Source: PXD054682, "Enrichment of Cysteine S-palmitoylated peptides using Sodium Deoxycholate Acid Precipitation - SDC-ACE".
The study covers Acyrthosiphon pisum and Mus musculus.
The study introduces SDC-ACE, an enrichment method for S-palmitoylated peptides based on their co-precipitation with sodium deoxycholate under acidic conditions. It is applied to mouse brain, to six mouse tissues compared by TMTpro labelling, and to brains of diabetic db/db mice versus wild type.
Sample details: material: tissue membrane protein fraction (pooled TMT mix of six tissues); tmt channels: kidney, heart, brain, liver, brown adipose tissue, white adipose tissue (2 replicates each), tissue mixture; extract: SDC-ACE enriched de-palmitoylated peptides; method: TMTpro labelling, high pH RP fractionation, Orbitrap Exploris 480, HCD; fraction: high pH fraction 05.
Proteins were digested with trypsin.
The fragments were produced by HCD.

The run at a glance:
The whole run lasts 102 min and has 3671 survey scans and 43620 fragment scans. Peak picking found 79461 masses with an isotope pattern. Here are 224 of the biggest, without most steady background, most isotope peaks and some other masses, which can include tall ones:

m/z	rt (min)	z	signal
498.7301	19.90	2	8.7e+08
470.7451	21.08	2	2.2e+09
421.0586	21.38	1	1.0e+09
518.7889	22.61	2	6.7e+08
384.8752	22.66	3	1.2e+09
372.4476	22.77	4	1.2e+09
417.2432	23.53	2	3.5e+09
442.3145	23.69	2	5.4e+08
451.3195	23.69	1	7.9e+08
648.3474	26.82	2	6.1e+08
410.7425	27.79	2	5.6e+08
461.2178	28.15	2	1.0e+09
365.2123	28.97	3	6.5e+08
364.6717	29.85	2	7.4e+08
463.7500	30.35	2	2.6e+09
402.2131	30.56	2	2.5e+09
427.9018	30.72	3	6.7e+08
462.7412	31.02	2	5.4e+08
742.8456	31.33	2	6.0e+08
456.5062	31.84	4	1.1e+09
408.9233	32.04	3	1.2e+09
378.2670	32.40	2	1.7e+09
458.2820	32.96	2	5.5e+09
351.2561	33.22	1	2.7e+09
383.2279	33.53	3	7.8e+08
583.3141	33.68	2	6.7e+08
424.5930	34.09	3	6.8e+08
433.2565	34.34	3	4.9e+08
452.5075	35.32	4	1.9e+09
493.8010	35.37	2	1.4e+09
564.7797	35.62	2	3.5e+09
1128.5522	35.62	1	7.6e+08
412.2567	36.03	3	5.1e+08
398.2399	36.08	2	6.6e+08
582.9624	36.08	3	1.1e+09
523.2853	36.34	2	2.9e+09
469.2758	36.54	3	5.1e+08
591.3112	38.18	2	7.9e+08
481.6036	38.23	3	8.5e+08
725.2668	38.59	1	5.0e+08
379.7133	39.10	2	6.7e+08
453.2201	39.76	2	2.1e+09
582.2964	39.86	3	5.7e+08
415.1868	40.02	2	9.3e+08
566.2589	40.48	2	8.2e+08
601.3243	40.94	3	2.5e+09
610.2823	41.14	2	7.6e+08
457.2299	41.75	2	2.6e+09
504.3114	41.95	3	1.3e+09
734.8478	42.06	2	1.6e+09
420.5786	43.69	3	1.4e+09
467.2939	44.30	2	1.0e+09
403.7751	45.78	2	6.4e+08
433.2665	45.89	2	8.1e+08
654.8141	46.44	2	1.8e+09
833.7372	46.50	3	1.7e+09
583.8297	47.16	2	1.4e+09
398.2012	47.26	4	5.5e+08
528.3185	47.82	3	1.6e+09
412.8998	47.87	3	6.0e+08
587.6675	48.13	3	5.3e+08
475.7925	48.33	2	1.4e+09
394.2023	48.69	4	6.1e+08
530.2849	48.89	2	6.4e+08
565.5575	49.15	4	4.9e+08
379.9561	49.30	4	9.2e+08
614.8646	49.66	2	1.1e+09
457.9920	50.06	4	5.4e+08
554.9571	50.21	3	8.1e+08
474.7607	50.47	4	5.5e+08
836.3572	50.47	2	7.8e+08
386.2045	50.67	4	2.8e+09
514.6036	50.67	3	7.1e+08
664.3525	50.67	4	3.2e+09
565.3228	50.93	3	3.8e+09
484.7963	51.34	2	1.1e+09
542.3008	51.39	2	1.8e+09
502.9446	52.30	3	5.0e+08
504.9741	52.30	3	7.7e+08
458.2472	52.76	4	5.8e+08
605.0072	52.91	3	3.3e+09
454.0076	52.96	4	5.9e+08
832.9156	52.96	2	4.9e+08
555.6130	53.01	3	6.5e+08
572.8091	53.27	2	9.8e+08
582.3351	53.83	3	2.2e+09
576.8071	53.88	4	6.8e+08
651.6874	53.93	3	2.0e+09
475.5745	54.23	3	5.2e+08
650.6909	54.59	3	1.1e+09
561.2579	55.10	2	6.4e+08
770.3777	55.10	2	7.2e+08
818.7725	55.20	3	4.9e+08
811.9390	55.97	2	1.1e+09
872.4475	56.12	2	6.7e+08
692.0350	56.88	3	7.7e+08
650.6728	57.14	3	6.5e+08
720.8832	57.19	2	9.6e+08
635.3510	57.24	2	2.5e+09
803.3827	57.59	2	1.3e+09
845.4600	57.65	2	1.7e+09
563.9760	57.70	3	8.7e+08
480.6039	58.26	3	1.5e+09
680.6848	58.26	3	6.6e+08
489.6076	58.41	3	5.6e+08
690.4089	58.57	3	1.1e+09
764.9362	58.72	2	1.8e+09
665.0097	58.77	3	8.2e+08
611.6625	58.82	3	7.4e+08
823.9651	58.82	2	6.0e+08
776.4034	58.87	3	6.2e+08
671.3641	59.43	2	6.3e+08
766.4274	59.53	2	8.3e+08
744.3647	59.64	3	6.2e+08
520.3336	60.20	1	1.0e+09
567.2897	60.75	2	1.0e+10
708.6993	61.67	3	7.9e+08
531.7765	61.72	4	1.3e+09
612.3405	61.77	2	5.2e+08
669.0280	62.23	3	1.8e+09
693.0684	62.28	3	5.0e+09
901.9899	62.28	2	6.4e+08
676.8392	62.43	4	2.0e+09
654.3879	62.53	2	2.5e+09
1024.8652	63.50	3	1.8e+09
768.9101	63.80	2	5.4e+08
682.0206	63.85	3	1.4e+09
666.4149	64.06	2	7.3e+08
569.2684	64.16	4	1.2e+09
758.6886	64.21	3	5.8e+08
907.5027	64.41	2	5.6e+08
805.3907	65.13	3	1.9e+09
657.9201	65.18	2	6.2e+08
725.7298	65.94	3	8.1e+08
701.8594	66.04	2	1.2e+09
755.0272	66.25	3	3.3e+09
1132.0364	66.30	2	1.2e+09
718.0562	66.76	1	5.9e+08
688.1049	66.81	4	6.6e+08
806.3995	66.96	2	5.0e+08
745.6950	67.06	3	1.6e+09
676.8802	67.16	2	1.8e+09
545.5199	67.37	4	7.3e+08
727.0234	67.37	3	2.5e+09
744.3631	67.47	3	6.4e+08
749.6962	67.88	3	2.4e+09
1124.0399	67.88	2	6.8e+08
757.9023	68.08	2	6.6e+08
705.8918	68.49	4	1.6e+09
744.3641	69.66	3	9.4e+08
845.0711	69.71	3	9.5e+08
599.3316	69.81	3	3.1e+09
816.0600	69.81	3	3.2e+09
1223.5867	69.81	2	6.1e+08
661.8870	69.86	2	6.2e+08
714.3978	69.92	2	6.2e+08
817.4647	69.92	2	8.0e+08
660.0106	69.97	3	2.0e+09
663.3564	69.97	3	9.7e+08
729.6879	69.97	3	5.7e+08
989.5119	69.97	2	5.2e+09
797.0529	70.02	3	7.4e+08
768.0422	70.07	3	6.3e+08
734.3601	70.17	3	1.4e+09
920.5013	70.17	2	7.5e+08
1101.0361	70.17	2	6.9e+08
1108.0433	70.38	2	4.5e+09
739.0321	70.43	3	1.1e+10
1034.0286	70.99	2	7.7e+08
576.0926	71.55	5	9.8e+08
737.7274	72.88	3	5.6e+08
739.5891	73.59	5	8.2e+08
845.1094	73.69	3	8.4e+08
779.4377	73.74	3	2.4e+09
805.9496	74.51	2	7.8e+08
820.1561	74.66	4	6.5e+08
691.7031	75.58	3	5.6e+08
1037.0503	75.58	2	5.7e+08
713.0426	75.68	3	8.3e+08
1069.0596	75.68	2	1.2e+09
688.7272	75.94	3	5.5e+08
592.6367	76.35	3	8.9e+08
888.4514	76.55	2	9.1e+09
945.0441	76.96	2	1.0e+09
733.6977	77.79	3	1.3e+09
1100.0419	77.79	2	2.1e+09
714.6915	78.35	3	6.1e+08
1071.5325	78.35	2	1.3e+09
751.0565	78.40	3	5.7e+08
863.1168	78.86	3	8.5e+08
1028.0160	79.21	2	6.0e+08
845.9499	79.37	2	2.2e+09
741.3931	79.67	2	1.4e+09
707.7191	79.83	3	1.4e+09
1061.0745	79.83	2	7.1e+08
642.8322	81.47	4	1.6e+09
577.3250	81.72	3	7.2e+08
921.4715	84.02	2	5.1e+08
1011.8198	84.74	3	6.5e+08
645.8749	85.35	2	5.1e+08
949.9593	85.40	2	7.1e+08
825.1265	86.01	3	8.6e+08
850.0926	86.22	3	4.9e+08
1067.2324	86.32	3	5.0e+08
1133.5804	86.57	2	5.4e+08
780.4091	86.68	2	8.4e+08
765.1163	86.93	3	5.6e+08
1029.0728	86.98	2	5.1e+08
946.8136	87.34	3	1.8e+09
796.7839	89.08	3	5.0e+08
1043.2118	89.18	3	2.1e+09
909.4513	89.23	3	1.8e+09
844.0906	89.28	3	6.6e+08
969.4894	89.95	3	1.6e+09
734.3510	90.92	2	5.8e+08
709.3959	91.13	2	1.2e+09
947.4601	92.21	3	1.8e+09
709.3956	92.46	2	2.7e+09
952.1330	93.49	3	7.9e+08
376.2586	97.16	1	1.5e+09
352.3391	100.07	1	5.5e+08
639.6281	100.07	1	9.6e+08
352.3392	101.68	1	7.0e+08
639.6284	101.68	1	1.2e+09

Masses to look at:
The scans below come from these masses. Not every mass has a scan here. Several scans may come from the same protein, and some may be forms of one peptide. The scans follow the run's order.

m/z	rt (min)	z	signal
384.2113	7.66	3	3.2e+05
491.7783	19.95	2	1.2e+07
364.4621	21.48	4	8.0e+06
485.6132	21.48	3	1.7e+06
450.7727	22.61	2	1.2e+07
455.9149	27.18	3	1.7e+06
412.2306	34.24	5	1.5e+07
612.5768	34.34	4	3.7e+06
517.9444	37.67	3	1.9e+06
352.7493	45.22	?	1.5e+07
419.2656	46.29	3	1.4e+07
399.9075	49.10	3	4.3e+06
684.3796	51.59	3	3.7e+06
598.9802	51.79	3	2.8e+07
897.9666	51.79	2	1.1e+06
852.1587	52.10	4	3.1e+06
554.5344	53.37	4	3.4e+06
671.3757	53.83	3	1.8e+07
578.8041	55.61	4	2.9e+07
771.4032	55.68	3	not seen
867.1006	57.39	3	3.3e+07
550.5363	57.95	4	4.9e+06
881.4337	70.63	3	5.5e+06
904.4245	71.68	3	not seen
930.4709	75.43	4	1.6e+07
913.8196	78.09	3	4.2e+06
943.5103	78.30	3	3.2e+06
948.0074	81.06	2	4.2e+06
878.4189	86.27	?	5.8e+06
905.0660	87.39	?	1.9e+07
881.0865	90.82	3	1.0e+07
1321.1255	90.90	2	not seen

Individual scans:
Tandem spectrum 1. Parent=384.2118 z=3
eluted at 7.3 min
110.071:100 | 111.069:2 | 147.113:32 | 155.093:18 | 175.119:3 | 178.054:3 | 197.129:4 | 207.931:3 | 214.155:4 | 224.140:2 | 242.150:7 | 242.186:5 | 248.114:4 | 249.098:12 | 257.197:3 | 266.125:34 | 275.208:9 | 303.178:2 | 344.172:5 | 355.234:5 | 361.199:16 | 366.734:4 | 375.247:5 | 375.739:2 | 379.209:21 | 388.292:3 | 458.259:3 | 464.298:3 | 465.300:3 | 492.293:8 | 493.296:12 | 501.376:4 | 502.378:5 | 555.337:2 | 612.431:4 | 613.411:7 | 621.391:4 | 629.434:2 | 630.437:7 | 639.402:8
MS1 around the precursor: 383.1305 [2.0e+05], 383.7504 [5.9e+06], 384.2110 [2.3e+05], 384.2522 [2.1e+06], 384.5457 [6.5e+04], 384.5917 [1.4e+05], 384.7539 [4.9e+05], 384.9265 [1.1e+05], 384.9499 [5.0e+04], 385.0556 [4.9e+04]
Candidate: not identified

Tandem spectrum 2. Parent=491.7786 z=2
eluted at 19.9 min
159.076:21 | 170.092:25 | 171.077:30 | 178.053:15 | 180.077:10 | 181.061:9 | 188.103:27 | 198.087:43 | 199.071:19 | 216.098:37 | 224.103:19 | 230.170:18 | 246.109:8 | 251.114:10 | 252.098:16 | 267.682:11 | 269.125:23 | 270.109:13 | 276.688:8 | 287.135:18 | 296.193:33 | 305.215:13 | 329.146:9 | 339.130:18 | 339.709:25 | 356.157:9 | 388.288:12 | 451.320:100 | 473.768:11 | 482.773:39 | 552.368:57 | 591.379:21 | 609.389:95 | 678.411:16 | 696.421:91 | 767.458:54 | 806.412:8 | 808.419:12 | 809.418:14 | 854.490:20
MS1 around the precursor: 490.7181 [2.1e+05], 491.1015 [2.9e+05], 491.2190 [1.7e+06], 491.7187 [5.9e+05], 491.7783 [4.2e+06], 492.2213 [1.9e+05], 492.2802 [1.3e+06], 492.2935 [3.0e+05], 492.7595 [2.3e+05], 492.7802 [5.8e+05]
Candidate: QSASGTK[+304.2071]
Match confidence: firm, 99%
Competing matches: none found
Source protein: ATP-dependent 6-phosphofructokinase, liver type (Pfkl, P12382) (or a close relative)
Fragment matches:
451.32: y1
552.37: y2
609.39: y3
696.42: y4
767.46: y5
854.49: y6
216.10: b2
287.14: b3
591.38: y3-H2O
678.41: y4-H2O
339.71: y4-H2O²⁺
198.09: b2-H2O
199.07: b2-NH3
269.13: b3-H2O
270.11: b3-NH3
356.16: b4-H2O
188.10: a2
482.77: precursor-H2O²⁺
159.08: internal SA
246.11: internal SAS
305.22: whole tag

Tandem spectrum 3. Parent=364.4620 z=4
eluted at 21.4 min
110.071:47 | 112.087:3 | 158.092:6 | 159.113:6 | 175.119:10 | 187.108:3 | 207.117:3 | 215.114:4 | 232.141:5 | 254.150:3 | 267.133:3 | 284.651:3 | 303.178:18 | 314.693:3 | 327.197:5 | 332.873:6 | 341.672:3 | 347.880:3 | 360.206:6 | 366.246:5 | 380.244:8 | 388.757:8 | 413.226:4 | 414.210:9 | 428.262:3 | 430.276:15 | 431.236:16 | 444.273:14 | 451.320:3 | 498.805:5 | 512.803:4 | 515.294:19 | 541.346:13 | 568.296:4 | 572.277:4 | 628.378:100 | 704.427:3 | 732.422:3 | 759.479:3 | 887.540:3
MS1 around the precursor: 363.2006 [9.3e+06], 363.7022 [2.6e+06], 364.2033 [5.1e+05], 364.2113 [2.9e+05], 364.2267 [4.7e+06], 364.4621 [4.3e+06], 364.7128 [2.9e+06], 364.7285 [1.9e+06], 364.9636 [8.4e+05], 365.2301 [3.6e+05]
Candidate: [+304.2071]-RGLQQHQAGR
Match confidence: firm, 99%
Competing matches: none found
Source protein: Mitochondrial inner membrane protein Mpv17 (Mpv17, P19258)
Fragment matches:
175.12: y1
232.14: y2
303.18: y3
431.24: y4
568.30: y5
284.65: y5²⁺
759.48: b4
380.24: b4²⁺
887.54: b5
444.27: b5²⁺
512.80: b6²⁺
158.09: y1-NH3
215.11: y2-NH3
413.23: y4-H2O
414.21: y4-NH3
360.21: precursor-NH3⁴⁺
110.07: H immonium
112.09: R-NH3 immonium

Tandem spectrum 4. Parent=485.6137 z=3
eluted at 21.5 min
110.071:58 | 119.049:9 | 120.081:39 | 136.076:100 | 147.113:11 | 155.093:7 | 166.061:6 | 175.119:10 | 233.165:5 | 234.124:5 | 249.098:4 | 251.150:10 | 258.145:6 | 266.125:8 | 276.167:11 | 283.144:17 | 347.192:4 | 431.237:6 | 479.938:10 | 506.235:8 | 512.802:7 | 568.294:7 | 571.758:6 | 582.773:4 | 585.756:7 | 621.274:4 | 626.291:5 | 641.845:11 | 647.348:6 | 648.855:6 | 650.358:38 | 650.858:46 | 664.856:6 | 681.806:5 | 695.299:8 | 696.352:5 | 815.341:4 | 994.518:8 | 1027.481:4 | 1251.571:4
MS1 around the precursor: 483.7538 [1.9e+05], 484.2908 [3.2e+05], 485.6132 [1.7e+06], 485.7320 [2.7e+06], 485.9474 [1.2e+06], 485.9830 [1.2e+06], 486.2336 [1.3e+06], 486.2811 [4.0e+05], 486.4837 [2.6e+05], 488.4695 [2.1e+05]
The same neutral mass as scan 3, at another charge and at about the same time. Recurring here: scan 3's b6²⁺, y1, y4 and y5.
Candidate: [+304.2071]-RGLQQHQAGR
Match confidence: firm, 99%
Competing matches: none found
Source protein: Mitochondrial inner membrane protein Mpv17 (Mpv17, P19258)
Fragment matches:
175.12: y1
431.24: y4
568.29: y5
696.35: y6
994.52: y9
512.80: b6²⁺
479.94: precursor-NH3³⁺
110.07: H immonium

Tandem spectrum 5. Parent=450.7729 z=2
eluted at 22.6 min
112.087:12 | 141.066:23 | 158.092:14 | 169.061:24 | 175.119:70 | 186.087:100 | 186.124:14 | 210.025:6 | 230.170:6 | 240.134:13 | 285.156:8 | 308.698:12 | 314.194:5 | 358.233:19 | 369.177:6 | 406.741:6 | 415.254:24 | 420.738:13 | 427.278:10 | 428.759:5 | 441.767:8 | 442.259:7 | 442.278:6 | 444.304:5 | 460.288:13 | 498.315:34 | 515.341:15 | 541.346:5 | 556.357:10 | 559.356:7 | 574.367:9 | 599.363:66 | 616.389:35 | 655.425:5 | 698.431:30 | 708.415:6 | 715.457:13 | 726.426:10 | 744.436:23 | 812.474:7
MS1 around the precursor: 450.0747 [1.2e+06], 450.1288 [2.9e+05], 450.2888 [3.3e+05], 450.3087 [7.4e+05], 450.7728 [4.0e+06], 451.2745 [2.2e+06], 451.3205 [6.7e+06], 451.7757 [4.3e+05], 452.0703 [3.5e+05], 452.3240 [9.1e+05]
Candidate: ANVTAIRR
Match confidence: firm, 99%
Competing matches: none found
Source protein: T-complex protein 1 subunit gamma (Cct3, P80318)
Fragment matches:
175.12: y1
444.30: y3
515.34: y4
616.39: y5
308.70: y5²⁺
715.46: y6
358.23: y6²⁺
415.25: y7²⁺
186.09: b2
285.16: b3
726.43: b7
314.19: y2-NH3
427.28: y3-NH3
498.32: y4-NH3
599.36: y5-NH3
698.43: y6-NH3
812.47: y7-NH3
406.74: y7-NH3²⁺
169.06: b2-NH3
369.18: b4-NH3
708.42: b7-H2O
158.09: a2
441.77: precursor-H2O²⁺
442.26: precursor-NH3²⁺
442.28: internal TAIR
112.09: R-NH3 immonium

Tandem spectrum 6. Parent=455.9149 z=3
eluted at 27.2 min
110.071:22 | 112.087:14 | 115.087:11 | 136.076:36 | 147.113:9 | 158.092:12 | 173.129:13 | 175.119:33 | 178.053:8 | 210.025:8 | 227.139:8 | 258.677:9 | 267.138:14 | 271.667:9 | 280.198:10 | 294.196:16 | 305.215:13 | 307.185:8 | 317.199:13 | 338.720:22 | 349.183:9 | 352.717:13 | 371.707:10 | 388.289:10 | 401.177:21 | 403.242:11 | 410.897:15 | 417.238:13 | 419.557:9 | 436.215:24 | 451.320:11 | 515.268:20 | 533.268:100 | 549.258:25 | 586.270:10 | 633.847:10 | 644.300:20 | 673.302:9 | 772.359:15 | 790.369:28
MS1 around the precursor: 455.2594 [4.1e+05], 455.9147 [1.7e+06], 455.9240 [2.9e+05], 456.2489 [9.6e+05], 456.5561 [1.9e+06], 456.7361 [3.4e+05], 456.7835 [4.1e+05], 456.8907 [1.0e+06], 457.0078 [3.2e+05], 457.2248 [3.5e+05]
Candidate: [+304.2071]-LSQAEQETR
Match confidence: good, 85%
Competing matches: none found
Source protein: Protein HEXIM2 (Hexim2, Q3TVI4)
Fragment matches:
175.12: y1
533.27: y4
267.14: y4²⁺
158.09: y1-NH3
644.30: y5-H2O
112.09: R-NH3 immonium
305.22: whole tag

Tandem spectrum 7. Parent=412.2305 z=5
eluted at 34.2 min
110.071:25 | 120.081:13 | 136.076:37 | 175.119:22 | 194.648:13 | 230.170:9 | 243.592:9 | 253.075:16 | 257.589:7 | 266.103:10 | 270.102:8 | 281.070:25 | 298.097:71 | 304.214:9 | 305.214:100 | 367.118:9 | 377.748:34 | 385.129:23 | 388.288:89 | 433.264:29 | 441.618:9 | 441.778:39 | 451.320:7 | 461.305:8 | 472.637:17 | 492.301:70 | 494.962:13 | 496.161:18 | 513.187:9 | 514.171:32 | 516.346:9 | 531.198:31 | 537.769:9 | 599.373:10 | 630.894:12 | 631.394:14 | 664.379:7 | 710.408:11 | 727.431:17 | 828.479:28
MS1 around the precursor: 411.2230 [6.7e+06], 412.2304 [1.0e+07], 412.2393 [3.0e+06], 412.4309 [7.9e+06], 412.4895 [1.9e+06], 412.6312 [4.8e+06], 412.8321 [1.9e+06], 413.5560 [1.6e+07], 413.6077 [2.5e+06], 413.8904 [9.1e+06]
Candidate: unassigned

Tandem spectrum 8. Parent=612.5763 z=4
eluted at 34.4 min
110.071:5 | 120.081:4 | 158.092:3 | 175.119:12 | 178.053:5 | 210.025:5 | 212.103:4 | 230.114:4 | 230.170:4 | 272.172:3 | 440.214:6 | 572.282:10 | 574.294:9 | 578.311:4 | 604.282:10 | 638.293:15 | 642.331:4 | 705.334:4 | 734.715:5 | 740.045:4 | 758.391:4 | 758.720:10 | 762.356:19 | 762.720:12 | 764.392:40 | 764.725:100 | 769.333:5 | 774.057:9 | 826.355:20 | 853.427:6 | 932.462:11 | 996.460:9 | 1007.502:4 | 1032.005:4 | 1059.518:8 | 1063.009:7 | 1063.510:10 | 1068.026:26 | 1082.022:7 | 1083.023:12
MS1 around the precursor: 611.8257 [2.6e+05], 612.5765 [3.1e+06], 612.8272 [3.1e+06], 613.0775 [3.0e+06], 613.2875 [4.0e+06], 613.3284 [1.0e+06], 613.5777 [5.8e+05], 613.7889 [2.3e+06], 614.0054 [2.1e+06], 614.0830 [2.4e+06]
Candidate: [+304.2071]-SGEC[+57.0215]GRK[+304.2071]GPGPGGPGGAGGAR
Match confidence: good, 90%
Competing matches: none found
Source protein: Neurogranin (Nrgn, P60761)
Fragment matches:
175.12: y1
642.33: y8
853.43: y11
1007.50: y13
578.31: b3
734.72: b19³⁺
758.39: b20³⁺
158.09: y1-NH3

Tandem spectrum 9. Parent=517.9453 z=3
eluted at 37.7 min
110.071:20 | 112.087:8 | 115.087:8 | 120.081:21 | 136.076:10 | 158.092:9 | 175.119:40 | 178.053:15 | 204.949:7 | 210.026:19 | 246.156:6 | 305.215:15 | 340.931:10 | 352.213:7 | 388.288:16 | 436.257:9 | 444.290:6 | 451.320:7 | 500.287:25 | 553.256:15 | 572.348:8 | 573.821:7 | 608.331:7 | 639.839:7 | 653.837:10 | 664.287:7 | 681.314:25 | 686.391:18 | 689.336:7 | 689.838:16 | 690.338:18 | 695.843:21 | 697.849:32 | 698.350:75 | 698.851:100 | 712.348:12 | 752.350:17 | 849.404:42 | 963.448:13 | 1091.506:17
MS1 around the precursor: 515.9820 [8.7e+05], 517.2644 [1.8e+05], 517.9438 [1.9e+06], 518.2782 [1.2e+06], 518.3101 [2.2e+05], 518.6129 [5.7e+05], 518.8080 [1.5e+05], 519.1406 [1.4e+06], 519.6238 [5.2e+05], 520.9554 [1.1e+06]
Candidate: [+304.2071]-RQNPAQFC[+57.0215]AR
Match confidence: firm, 99%
Competing matches: none found
Source protein: Reticulophagy regulator 2 (Retreg2, Q6NS82)
Fragment matches:
175.12: y1
246.16: y2
553.26: y4
681.31: y5
752.35: y6
849.40: y7
963.45: y8
1091.51: y9
352.21: b3²⁺
436.26: b5²⁺
500.29: b6²⁺
573.82: b7²⁺
653.84: b8²⁺
158.09: y1-NH3
664.29: y5-NH3
572.35: b2-NH3
686.39: b3-NH3
112.09: R-NH3 immonium
120.08: F immonium
305.22: whole tag

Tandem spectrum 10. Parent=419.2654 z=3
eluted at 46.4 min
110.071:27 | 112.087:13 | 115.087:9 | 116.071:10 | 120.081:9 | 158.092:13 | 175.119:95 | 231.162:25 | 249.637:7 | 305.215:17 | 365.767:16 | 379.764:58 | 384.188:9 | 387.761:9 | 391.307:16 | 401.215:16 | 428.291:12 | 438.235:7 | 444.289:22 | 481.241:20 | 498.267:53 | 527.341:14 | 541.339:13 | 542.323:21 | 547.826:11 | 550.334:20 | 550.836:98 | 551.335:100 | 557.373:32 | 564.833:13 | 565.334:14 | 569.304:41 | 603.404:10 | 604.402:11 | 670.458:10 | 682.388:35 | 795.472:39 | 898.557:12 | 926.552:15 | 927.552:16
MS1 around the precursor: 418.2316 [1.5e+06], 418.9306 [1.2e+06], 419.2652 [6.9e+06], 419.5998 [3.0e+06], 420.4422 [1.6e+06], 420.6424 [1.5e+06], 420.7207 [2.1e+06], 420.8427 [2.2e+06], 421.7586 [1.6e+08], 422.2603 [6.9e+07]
Candidate: [+304.2071]-RIIAPPER
Match confidence: firm, 99%
Competing matches: none found
Source protein: Capping protein inhibiting regulator of actin like (Cracdl, E9Q3M9)
Fragment matches:
175.12: y1
401.22: y3
498.27: y4
249.64: y4²⁺
569.30: y5
682.39: y6
795.47: y7
231.16: b1²⁺
379.76: b4²⁺
428.29: b5²⁺
541.34: b7²⁺
158.09: y1-NH3
384.19: y3-NH3
481.24: y4-NH3
557.37: b2-NH3
670.46: b3-NH3
112.09: R-NH3 immonium
305.22: whole tag

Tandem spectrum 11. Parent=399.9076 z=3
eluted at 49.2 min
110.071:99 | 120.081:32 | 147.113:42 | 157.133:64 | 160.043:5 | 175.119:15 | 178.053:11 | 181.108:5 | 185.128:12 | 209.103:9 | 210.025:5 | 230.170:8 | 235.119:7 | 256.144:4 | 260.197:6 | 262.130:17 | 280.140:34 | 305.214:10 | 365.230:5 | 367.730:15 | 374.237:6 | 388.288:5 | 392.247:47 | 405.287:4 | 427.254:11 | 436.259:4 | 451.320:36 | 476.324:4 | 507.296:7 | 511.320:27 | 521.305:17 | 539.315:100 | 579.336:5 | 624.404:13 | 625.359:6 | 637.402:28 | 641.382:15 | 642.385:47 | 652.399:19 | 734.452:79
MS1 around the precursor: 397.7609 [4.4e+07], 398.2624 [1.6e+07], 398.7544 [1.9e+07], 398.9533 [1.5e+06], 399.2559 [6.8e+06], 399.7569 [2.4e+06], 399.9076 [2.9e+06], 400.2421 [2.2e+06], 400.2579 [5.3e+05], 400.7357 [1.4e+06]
Candidate: ALAAHPWK[+304.2071]
Match confidence: firm, 99%
Competing matches: none found
Source protein: Mitochondrial inner membrane protein Mpv17 (Mpv17, P19258)
Fragment matches:
451.32: y1
637.40: y2
734.45: y3
367.73: y3²⁺
436.26: y4²⁺
507.30: y6²⁺
185.13: b2
157.13: a2
280.14: internal AAH
110.07: H immonium
305.21: whole tag

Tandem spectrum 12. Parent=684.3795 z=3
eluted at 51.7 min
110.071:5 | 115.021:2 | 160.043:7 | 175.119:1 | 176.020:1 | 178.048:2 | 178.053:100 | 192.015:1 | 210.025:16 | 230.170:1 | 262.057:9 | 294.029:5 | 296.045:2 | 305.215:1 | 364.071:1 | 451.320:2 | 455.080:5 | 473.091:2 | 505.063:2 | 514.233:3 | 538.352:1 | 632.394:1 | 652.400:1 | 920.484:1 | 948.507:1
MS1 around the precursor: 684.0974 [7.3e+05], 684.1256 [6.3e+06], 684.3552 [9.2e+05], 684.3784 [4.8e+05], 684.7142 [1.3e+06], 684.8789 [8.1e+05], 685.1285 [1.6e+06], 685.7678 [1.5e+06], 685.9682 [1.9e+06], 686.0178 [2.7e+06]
Candidate: [+304.2071]-VVEC[+57.0215]QLQTHNSK[+304.2071]
Match confidence: good, 90%
Competing matches: none found
Source protein: Serine/threonine-protein kinase WNK4 (Wnk4, Q80UE6)
Fragment matches:
451.32: y1
538.35: y2
652.40: y3
632.39: b3
920.48: b5
110.07: H immonium
305.22: whole tag

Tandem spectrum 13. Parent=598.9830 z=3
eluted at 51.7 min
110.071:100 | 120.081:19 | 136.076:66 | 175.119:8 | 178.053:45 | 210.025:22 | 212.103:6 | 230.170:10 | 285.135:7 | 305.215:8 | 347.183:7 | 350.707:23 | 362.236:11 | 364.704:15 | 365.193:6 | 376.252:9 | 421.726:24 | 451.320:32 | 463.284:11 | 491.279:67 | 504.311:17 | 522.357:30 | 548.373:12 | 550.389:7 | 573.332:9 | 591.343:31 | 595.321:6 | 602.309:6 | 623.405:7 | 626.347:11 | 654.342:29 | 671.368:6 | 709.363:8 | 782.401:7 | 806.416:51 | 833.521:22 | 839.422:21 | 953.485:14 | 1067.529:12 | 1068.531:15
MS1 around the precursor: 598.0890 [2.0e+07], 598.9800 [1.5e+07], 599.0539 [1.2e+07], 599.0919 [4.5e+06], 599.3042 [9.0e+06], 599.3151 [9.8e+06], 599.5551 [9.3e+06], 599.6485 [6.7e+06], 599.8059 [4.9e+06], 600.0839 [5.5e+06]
Candidate: [+304.2071]-AQSHNFPNYGLSR
Match confidence: good, 90%
Competing matches: none found
Source protein: Haloacid dehalogenase-like hydrolase domain-containing protein 3 (Hdhd3, Q9CYW4)
Fragment matches:
175.12: y1
595.32: y5
709.36: y6
806.42: y7
953.49: y8
1067.53: y9
376.25: b1
504.31: b2
591.34: b3
364.70: b4²⁺
421.73: b5²⁺
573.33: b3-H2O
212.10: internal PN
110.07: H immonium
120.08: F immonium
136.08: Y immonium
305.22: whole tag
1068.53: y9 M+1

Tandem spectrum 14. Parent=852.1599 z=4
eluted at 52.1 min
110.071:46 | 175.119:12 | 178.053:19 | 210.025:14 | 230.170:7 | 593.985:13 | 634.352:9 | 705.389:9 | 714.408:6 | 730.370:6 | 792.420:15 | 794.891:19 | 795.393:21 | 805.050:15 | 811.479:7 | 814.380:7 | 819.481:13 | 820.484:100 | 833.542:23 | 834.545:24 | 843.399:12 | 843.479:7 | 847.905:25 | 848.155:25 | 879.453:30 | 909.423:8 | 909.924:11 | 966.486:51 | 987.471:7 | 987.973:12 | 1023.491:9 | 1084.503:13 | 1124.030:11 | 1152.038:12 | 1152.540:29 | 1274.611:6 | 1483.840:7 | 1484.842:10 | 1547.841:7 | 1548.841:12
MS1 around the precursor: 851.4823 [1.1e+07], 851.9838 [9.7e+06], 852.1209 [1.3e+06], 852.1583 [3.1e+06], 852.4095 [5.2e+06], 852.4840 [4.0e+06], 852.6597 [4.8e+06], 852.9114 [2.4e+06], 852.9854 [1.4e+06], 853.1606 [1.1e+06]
Candidate: [+304.2071]-TSYYRNPLC[+57.0215]EPGSSGASGGGHSSSASVSSVR
Match confidence: good, 90%
Competing matches: none found
Source protein: Transmembrane protein 39B (Tmem39b, Q810L4)
Fragment matches:
175.12: y1
634.35: y6
705.39: y7
792.42: y8
879.45: y9
966.49: y10
1274.61: y14
909.42: y21²⁺
730.37: b9²⁺
794.89: b10²⁺
987.47: b15²⁺
1152.04: b20²⁺
847.91: precursor-NH3⁴⁺
110.07: H immonium
795.39: b10²⁺ M+1
848.16: precursor-NH3⁴⁺ M+1
909.92: y21²⁺ M+1
987.97: b15²⁺ M+1
1152.54: b20²⁺ M+1

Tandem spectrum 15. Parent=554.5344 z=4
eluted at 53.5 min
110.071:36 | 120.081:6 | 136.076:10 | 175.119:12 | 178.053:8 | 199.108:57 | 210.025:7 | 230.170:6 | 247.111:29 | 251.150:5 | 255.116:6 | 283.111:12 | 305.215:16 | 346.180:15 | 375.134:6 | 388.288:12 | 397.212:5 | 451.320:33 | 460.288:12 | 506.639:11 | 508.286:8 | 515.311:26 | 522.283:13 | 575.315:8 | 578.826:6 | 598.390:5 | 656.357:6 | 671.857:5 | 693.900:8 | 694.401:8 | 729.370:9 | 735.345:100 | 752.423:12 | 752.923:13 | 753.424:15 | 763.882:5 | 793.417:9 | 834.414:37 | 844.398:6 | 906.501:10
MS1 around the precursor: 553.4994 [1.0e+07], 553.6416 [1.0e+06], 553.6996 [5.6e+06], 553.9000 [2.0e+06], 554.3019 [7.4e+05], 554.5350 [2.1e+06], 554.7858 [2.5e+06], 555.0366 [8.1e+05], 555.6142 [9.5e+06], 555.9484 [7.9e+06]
Candidate: [+304.2071]-YSTHLHLADDC[+57.0215]M[+15.9949]K[+304.2071]
Match confidence: firm, 99%
Competing matches: none found
Source protein: Syntaxin-binding protein 2 (Stxbp2, Q64324)
Fragment matches:
451.32: y1
656.36: b3
793.42: b4
397.21: b4²⁺
906.50: b5
522.28: b6²⁺
578.83: b7²⁺
671.86: b9²⁺
729.37: b10²⁺
110.07: H immonium
136.08: Y immonium
305.22: whole tag

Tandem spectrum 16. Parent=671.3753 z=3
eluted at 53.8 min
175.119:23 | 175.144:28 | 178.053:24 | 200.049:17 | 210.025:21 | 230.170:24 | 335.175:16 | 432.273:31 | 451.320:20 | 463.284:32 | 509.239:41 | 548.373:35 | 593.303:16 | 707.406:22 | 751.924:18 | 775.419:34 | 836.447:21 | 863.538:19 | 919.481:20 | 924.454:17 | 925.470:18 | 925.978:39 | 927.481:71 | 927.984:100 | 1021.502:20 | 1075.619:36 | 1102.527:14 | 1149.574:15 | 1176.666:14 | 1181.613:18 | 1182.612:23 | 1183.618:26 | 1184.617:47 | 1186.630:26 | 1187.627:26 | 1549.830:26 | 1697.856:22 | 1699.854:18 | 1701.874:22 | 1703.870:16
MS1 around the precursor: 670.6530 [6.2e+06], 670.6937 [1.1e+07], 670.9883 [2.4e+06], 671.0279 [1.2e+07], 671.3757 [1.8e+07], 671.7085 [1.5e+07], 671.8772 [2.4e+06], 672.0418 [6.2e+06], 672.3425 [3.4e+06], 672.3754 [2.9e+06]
Candidate: [+304.2071]-GTPFETPDQGK[+304.2071]AR
Match confidence: firm, 99%
Competing matches: none found
Source protein: ORM1-like protein 2 (Ormdl2, Q9CQZ0) (or a close relative)
Fragment matches:
175.12: y1
863.54: y5
432.27: y5²⁺
1075.62: y7
1176.67: y8
1549.83: y11
775.42: y11²⁺
463.28: b2
707.41: b4
836.45: b5
1149.57: b8
919.48: b6-H2O

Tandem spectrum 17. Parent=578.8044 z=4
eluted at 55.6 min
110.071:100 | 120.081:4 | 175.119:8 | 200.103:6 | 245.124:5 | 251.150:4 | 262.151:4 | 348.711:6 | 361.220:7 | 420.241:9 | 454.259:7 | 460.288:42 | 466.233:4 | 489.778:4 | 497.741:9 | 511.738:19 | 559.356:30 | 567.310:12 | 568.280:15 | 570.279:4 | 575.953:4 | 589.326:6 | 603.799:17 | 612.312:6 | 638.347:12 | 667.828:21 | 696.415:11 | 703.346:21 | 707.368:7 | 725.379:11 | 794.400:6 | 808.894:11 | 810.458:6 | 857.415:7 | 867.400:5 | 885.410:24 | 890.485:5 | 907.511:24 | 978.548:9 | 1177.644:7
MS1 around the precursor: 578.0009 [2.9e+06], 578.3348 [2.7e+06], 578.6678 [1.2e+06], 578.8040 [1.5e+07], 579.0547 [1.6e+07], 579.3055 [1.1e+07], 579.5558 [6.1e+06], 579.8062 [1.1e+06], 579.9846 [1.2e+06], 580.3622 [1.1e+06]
Candidate: [+304.2071]-DFASC[+57.0215]HLAQAPNHVVVSR
Match confidence: firm, 99%
Competing matches: none found
Source protein: Serotransferrin (Tf, Q921I1)
Fragment matches:
175.12: y1
262.15: y2
361.22: y3
460.29: y4
559.36: y5
696.42: y6
348.71: y6²⁺
810.46: y7
907.51: y8
454.26: y8²⁺
978.55: y9
489.78: y9²⁺
1177.64: y11
589.33: y11²⁺
420.24: b1
567.31: b2
638.35: b3
725.38: b4
885.41: b5
511.74: b6²⁺
568.28: b7²⁺
603.80: b8²⁺
667.83: b9²⁺
703.35: b10²⁺
808.89: b12²⁺
245.12: y2-NH3
890.49: y8-NH3
707.37: b4-H2O
867.40: b5-H2O
857.42: a5
200.10: internal AQ
251.15: internal HL
110.07: H immonium
120.08: F immonium

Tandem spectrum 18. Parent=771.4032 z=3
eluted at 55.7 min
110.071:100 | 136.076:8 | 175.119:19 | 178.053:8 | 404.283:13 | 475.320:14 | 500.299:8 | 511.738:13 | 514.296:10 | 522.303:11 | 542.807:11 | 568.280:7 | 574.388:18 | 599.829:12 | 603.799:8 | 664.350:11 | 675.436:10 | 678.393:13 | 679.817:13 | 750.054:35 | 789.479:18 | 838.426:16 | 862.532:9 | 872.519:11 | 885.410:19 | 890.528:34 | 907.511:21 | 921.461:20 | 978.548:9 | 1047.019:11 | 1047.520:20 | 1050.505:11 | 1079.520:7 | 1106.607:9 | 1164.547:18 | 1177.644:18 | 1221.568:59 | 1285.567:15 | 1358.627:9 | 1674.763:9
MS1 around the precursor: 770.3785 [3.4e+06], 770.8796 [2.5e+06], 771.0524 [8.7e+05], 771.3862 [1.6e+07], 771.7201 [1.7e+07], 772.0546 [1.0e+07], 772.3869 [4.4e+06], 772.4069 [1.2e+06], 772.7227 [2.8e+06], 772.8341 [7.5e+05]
Same neutral mass as scan 17, at another charge and at about the same time. The peaks in common include scan 17's b5, b6²⁺, b7²⁺, b8²⁺, y1, y8, y9 and y11.
Candidate: [+304.2071]-DFASC[+57.0215]HLAQAPNHVVVSR
Match confidence: good, 90%
Competing matches: none found
Source protein: Serotransferrin (Tf, Q921I1)
Fragment matches:
175.12: y1
907.51: y8
978.55: y9
1106.61: y10
1177.64: y11
885.41: b5
511.74: b6²⁺
568.28: b7²⁺
603.80: b8²⁺
110.07: H immonium
Another precursor seems to contribute: [+304.2071]-VAVTGGTHGNEM[+15.9949]C[+57.0215]GVYLAR, 3+, precursor 771.39. Ions: b2 475.32, y4 522.30, b3 574.39, b4 675.44, y6 678.39, b6 789.48, y7 838.43, b7 890.53, y11 1285.57

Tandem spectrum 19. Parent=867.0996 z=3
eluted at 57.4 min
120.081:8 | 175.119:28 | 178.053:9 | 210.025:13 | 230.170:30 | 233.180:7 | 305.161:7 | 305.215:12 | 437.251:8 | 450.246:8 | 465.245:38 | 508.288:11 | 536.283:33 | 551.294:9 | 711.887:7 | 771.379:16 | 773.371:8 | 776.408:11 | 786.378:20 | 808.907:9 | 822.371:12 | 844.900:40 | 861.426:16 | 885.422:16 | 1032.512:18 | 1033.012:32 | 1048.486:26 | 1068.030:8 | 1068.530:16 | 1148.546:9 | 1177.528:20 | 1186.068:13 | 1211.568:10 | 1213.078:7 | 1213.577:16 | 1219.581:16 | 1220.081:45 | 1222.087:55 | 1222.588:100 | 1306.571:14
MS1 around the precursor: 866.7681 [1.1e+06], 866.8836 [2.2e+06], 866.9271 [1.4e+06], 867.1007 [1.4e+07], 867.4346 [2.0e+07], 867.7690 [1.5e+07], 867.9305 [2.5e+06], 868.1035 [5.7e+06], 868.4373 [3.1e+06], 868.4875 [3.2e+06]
Candidate: [+304.2071]-C[+57.0215]APNNK[+304.2071]EEYNGYTGAFR
Match confidence: firm, 99%
Competing matches: none found
Source protein: Serotransferrin (Tf, Q921I1)
Fragment matches:
175.12: y1
450.25: y4
551.29: y5
771.38: y7
885.42: y8
1048.49: y9
1177.53: y10
1306.57: y11
1032.51: y15²⁺
1068.03: y16²⁺
465.25: b1
536.28: b2
861.43: b5
711.89: b7²⁺
776.41: b8²⁺
305.16: y2-NH3
437.25: a1
508.29: a2
120.08: F immonium
305.22: whole tag
1033.01: y15²⁺ M+1
1068.53: y16²⁺ M+1

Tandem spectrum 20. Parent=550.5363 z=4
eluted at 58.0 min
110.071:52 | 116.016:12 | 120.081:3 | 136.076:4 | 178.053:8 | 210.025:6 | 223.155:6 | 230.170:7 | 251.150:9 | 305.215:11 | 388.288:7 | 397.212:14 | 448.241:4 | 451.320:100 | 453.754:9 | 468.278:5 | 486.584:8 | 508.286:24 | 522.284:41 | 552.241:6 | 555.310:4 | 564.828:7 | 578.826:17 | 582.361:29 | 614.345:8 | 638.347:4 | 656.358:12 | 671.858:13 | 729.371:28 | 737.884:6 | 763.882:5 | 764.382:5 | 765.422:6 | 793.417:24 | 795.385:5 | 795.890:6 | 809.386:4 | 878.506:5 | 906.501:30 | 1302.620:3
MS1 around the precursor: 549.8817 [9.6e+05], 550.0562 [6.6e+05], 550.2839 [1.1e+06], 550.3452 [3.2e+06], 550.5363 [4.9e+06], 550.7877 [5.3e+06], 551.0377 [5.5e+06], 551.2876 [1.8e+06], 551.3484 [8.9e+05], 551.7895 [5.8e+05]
Relative to scan 15, this peptide measures about 15.99 Da lighter. Recurring here: that scan's b4, b4²⁺, b5, b6²⁺, b7²⁺, b9²⁺, b10²⁺ and y1.
Candidate: [+304.2071]-YSTHLHLADDC[+57.0215]MK[+304.2071]
Match confidence: firm, 99%
Competing matches: none found
Source protein: Syntaxin-binding protein 2 (Stxbp2, Q64324)
Fragment matches:
451.32: y1
582.36: y2
468.28: b1
555.31: b2
656.36: b3
793.42: b4
397.21: b4²⁺
906.50: b5
453.75: b5²⁺
522.28: b6²⁺
578.83: b7²⁺
614.35: b8²⁺
671.86: b9²⁺
448.24: b9³⁺
729.37: b10²⁺
486.58: b10³⁺
809.39: b11²⁺
763.88: y10-NH3²⁺
638.35: b3-H2O
765.42: a4
878.51: a5
223.16: internal HL-CO
251.15: internal HL
110.07: H immonium
136.08: Y immonium
305.22: whole tag
764.38: y10-NH3²⁺ M+1

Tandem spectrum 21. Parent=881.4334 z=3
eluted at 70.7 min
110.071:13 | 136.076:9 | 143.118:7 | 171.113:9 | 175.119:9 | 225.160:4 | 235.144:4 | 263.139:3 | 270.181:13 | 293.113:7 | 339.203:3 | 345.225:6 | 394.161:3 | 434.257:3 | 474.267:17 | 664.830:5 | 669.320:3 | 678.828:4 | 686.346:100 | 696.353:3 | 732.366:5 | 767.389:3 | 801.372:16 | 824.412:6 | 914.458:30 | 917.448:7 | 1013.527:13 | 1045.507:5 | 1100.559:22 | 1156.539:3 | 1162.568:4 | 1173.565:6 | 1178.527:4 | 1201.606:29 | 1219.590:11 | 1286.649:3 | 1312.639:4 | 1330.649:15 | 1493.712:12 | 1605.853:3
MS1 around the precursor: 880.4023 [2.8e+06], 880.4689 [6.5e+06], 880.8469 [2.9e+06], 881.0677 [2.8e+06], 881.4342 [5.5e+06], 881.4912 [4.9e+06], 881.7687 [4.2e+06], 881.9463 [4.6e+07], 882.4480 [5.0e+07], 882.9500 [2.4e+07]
Candidate: GVFDC[+57.0215]RTNVLGHLQQGGAPTPFDR
Match confidence: good, 90%
Competing matches: none found
Source protein: ATP-dependent 6-phosphofructokinase, liver type (Pfkl, P12382)
Fragment matches:
175.12: y1
732.37: y6
917.45: y9
1045.51: y10
1173.57: y11
1286.65: y12
1162.57: b10
1219.59: b11
678.83: b12²⁺
1156.54: y11-NH3
110.07: H immonium

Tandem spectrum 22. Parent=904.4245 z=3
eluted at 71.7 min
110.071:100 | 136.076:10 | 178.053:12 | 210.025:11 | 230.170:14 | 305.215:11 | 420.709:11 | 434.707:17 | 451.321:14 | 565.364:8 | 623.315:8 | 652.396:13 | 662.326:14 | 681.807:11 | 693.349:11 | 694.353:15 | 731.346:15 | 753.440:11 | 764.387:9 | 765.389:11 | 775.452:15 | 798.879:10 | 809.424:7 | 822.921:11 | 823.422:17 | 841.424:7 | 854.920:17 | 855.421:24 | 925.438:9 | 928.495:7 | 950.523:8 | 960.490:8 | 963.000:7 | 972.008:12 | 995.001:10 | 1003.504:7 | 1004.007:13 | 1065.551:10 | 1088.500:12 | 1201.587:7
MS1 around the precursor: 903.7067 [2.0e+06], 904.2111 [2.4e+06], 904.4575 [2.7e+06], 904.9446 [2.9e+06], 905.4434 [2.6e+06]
Candidate: [+304.2071]-C[+57.0215]HEHYTTEFLYNLYSSEGR with an M+1 precursor
Match confidence: good, 90%
Competing matches: none found
Source protein: ATP-dependent 6-phosphofructokinase, liver type (Pfkl, P12382)
Fragment matches:
925.44: y8
1088.50: y9
1201.59: y10
731.35: b3
434.71: b4²⁺
681.81: b8²⁺
110.07: H immonium
136.08: Y immonium
305.22: whole tag

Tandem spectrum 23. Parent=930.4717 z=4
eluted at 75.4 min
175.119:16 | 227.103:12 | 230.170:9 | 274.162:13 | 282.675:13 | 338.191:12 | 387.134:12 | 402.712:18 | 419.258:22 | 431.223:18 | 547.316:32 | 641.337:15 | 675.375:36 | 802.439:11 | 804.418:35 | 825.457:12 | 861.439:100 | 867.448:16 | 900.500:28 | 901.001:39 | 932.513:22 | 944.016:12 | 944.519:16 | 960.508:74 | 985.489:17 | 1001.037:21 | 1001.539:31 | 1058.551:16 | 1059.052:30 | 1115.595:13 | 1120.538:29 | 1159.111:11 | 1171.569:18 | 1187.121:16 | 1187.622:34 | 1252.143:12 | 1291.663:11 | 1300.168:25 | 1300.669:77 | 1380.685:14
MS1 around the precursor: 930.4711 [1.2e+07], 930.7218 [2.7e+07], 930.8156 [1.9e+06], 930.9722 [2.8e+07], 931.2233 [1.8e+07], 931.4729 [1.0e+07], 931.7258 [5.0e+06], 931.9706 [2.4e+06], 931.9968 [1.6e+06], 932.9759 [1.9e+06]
Candidate: [+304.2071]-NQQEGVC[+57.0215]PEGSIDNSPVK[+304.2071]WC[+57.0215]ALSHLER
Match confidence: firm, 99%
Competing matches: none found
Source protein: Serotransferrin (Tf, Q921I1)
Fragment matches:
175.12: y1
641.34: y5
825.46: y7
985.49: y8
1171.57: y9
802.44: y10²⁺
900.50: y12²⁺
944.02: y13²⁺
1001.04: y14²⁺
1058.55: y15²⁺
1187.12: y18²⁺
1300.17: y20²⁺
419.26: b1
547.32: b2
675.38: b3
804.42: b4
861.44: b5
960.51: b6
1120.54: b7
1291.66: y20-NH3²⁺
932.51: a6
227.10: internal PE
387.13: internal C[+57.0215]PE
901.00: y12²⁺ M+1
944.52: y13²⁺ M+1
1001.54: y14²⁺ M+1
1059.05: y15²⁺ M+1
1187.62: y18²⁺ M+1

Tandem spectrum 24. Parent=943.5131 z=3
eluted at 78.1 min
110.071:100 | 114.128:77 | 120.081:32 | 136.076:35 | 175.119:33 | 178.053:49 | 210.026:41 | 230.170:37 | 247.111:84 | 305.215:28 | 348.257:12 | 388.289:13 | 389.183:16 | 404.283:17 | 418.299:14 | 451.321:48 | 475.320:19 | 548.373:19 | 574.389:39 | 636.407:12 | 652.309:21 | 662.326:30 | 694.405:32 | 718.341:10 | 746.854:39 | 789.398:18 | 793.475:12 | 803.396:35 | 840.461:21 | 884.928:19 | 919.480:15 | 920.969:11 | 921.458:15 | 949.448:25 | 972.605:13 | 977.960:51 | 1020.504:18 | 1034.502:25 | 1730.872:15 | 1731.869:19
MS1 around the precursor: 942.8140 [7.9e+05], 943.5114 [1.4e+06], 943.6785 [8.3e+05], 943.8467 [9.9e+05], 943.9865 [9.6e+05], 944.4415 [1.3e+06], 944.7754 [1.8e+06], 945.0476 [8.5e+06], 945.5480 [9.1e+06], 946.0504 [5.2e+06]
Candidate: none found

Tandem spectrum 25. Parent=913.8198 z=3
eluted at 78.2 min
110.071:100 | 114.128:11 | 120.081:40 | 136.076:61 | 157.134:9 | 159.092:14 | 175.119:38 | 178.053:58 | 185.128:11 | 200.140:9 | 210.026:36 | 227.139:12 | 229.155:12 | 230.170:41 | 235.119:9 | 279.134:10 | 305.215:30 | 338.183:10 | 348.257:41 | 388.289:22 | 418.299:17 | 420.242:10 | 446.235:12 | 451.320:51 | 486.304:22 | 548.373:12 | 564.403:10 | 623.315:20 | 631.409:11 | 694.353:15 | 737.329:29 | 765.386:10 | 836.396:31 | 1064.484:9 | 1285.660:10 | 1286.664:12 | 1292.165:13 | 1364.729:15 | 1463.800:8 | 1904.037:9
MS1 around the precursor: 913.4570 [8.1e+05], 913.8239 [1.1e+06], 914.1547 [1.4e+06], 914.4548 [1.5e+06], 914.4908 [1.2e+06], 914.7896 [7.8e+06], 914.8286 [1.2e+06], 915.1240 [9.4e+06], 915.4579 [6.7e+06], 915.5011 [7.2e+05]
Candidate: [+304.2071]-DSDDVPMVLVGNK[+304.2071]C[+57.0215]DLPTR
Match confidence: good, 90%
Competing matches: none found
Source protein: GTPase NRas (Nras, P08556)
Fragment matches:
175.12: y1
486.30: y4
1364.73: y9
1463.80: y10
1904.04: y14
420.24: b1
737.33: b4
836.40: b5
1064.48: b7
305.22: whole tag

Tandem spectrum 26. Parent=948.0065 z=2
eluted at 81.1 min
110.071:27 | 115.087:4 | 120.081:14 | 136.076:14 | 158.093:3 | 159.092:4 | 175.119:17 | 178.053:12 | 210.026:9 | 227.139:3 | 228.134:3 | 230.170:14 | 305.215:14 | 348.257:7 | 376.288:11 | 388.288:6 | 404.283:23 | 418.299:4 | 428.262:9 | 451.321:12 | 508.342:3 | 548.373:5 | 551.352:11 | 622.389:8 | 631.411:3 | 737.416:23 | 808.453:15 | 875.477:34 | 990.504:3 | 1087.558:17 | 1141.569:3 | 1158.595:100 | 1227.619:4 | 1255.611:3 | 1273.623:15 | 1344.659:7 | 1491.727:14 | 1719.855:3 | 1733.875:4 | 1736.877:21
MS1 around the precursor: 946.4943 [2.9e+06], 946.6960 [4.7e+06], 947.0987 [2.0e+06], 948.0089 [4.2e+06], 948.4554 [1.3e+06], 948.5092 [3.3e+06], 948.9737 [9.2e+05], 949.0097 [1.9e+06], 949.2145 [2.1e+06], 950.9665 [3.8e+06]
Candidate: [+304.2071]-VFAN[+0.9840]APDSAC[+57.0215]VIGLR
Match confidence: firm, 99%
Competing matches: none found
Source protein: ATP-dependent 6-phosphofructokinase, liver type (Pfkl, P12382)
Fragment matches:
175.12: y1
875.48: y8
990.50: y9
1087.56: y10
1158.60: y11
1273.62: y12
1344.66: y13
1491.73: y14
404.28: b1
551.35: b2
622.39: b3
737.42: b4
808.45: b5
158.09: y1-NH3
1141.57: y11-NH3
1255.61: y12-H2O
376.29: a1
120.08: F immonium
305.22: whole tag

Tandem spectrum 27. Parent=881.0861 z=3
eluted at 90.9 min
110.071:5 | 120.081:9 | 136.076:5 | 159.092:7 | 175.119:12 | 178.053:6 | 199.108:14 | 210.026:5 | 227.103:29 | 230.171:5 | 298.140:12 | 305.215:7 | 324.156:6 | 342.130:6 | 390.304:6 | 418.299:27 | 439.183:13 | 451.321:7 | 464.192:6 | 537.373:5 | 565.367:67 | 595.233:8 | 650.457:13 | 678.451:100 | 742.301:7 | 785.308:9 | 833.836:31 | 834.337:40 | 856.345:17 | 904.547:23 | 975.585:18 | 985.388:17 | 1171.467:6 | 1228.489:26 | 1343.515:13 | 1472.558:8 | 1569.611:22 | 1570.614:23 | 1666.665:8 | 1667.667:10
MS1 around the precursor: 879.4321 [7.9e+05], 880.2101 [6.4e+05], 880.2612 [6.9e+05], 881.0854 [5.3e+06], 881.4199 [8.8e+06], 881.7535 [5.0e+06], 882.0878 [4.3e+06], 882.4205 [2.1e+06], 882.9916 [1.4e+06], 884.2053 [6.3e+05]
Candidate: [+304.2071]-LFIPEAPPEDGWENFMC[+57.0215]ER
Match confidence: firm, 99%
Competing matches: none found
Source protein: ATP-dependent 6-phosphofructokinase, liver type (Pfkl, P12382)
Fragment matches:
175.12: y1
464.19: y3
595.23: y4
742.30: y5
856.35: y6
985.39: y7
1171.47: y8
1228.49: y9
1343.52: y10
1472.56: y11
1569.61: y12
785.31: y12²⁺
1666.67: y13
833.84: y13²⁺
418.30: b1
565.37: b2
678.45: b3
904.55: b5
975.59: b6
390.30: a1
537.37: a2
650.46: a3
199.11: internal PE-CO
227.10: internal PE
298.14: internal PEA
324.16: internal PPE
342.13: internal PED
439.18: internal PPED
120.08: F immonium
159.09: W immonium
305.22: whole tag
834.34: y13²⁺ M+1
1570.61: y12 M+1
1667.67: y13 M+1

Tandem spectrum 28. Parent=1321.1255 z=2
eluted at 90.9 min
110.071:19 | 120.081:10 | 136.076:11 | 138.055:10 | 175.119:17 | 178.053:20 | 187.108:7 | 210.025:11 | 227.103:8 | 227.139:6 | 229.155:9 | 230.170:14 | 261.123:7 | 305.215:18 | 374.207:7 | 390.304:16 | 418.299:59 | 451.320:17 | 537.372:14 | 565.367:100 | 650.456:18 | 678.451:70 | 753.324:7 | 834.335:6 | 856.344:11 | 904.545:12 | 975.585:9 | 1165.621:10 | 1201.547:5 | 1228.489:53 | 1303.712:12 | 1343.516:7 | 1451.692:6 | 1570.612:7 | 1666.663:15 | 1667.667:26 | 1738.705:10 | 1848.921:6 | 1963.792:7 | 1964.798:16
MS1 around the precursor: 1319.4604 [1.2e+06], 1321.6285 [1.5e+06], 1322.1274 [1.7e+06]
Same neutral mass as scan 27, at another charge and at about the same time. Recurring here: scan 27's b3, b5, b6, y1, y6, y9, y10 and y13.
Candidate: [+304.2071]-LFIPEAPPEDGWENFMC[+57.0215]ER
Match confidence: firm, 99%
Competing matches: none found
Source protein: ATP-dependent 6-phosphofructokinase, liver type (Pfkl, P12382)
Fragment matches:
175.12: y1
856.34: y6
1228.49: y9
1343.52: y10
1666.66: y13
1963.79: y16
418.30: b1
565.37: b2
678.45: b3
904.55: b5
975.59: b6
390.30: a1
537.37: a2
650.46: a3
227.10: internal PE
120.08: F immonium
305.22: whole tag
1667.67: y13 M+1
1964.80: y16 M+1

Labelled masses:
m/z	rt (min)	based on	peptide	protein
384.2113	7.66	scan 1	no label	-
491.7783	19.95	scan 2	QSASGTK[+304.2071]	Pfkl (or a close relative)
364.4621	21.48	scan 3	[+304.2071]-RGLQQHQAGR	Mpv17
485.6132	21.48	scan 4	[+304.2071]-RGLQQHQAGR	Mpv17
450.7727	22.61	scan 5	ANVTAIRR	Cct3
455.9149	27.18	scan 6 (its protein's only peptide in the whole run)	[+304.2071]-LSQAEQETR	Hexim2 (rests on one peptide)
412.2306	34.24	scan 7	no label	-
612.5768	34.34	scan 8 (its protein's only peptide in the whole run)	[+304.2071]-SGEC[+57.0215]GRK[+304.2071]GPGPGGPGGAGGAR	Nrgn (rests on one peptide)
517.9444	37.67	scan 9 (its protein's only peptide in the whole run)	[+304.2071]-RQNPAQFC[+57.0215]AR	Retreg2 (rests on one peptide)
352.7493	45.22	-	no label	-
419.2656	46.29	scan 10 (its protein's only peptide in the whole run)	[+304.2071]-RIIAPPER	Cracdl (rests on one peptide)
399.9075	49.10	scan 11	ALAAHPWK[+304.2071]	Mpv17
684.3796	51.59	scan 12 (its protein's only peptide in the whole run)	[+304.2071]-VVEC[+57.0215]QLQTHNSK[+304.2071]	Wnk4 (rests on one peptide)
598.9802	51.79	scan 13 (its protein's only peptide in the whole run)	[+304.2071]-AQSHNFPNYGLSR	Hdhd3 (rests on one peptide)
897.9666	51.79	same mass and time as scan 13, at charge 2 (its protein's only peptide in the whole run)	[+304.2071]-AQSHNFPNYGLSR	Hdhd3 (rests on one peptide)
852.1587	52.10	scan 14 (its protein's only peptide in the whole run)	[+304.2071]-TSYYRNPLC[+57.0215]EPGSSGASGGGHSSSASVSSVR	Tmem39b (rests on one peptide)
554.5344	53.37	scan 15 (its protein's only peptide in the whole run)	[+304.2071]-YSTHLHLADDC[+57.0215]M[+15.9949]K[+304.2071]	Stxbp2 (rests on one peptide)
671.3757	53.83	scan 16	[+304.2071]-GTPFETPDQGK[+304.2071]AR	Ormdl2 (or a close relative)
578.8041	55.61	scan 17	[+304.2071]-DFASC[+57.0215]HLAQAPNHVVVSR	Tf
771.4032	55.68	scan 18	[+304.2071]-DFASC[+57.0215]HLAQAPNHVVVSR	Tf
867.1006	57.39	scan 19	[+304.2071]-C[+57.0215]APNNK[+304.2071]EEYNGYTGAFR	Tf
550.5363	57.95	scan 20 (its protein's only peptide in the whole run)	[+304.2071]-YSTHLHLADDC[+57.0215]MK[+304.2071]	Stxbp2 (rests on one peptide)
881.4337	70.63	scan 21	GVFDC[+57.0215]RTNVLGHLQQGGAPTPFDR	Pfkl
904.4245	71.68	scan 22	[+304.2071]-C[+57.0215]HEHYTTEFLYNLYSSEGR with an M+1 precursor	Pfkl
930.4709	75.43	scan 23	[+304.2071]-NQQEGVC[+57.0215]PEGSIDNSPVK[+304.2071]WC[+57.0215]ALSHLER	Tf
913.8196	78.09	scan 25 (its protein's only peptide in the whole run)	[+304.2071]-DSDDVPMVLVGNK[+304.2071]C[+57.0215]DLPTR	Nras (rests on one peptide)
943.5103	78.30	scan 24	no label	-
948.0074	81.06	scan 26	[+304.2071]-VFAN[+0.9840]APDSAC[+57.0215]VIGLR	Pfkl
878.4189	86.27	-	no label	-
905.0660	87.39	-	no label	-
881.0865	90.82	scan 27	[+304.2071]-LFIPEAPPEDGWENFMC[+57.0215]ER	Pfkl
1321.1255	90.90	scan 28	[+304.2071]-LFIPEAPPEDGWENFMC[+57.0215]ER	Pfkl

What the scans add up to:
- Scans 2, 21, 22, 26, 27 and 28: 5 peptides of ATP-dependent 6-phosphofructokinase, liver type (Pfkl, P12382). These scans cover residues 228-246, 557-563, 630-672 and 699-713 of its 780 residues. 1 of the peptides could also come from a close relative.
- Scans 3, 4 and 11: 2 peptides of Mitochondrial inner membrane protein Mpv17 (Mpv17, P19258). These scans cover residues 10-17 and 41-50 of its 176 residues.
- Scans 17, 18, 19 and 23: 3 peptides of Serotransferrin (Tf, Q921I1). These scans cover residues 344-370, 526-542 and 593-610 of its 697 residues.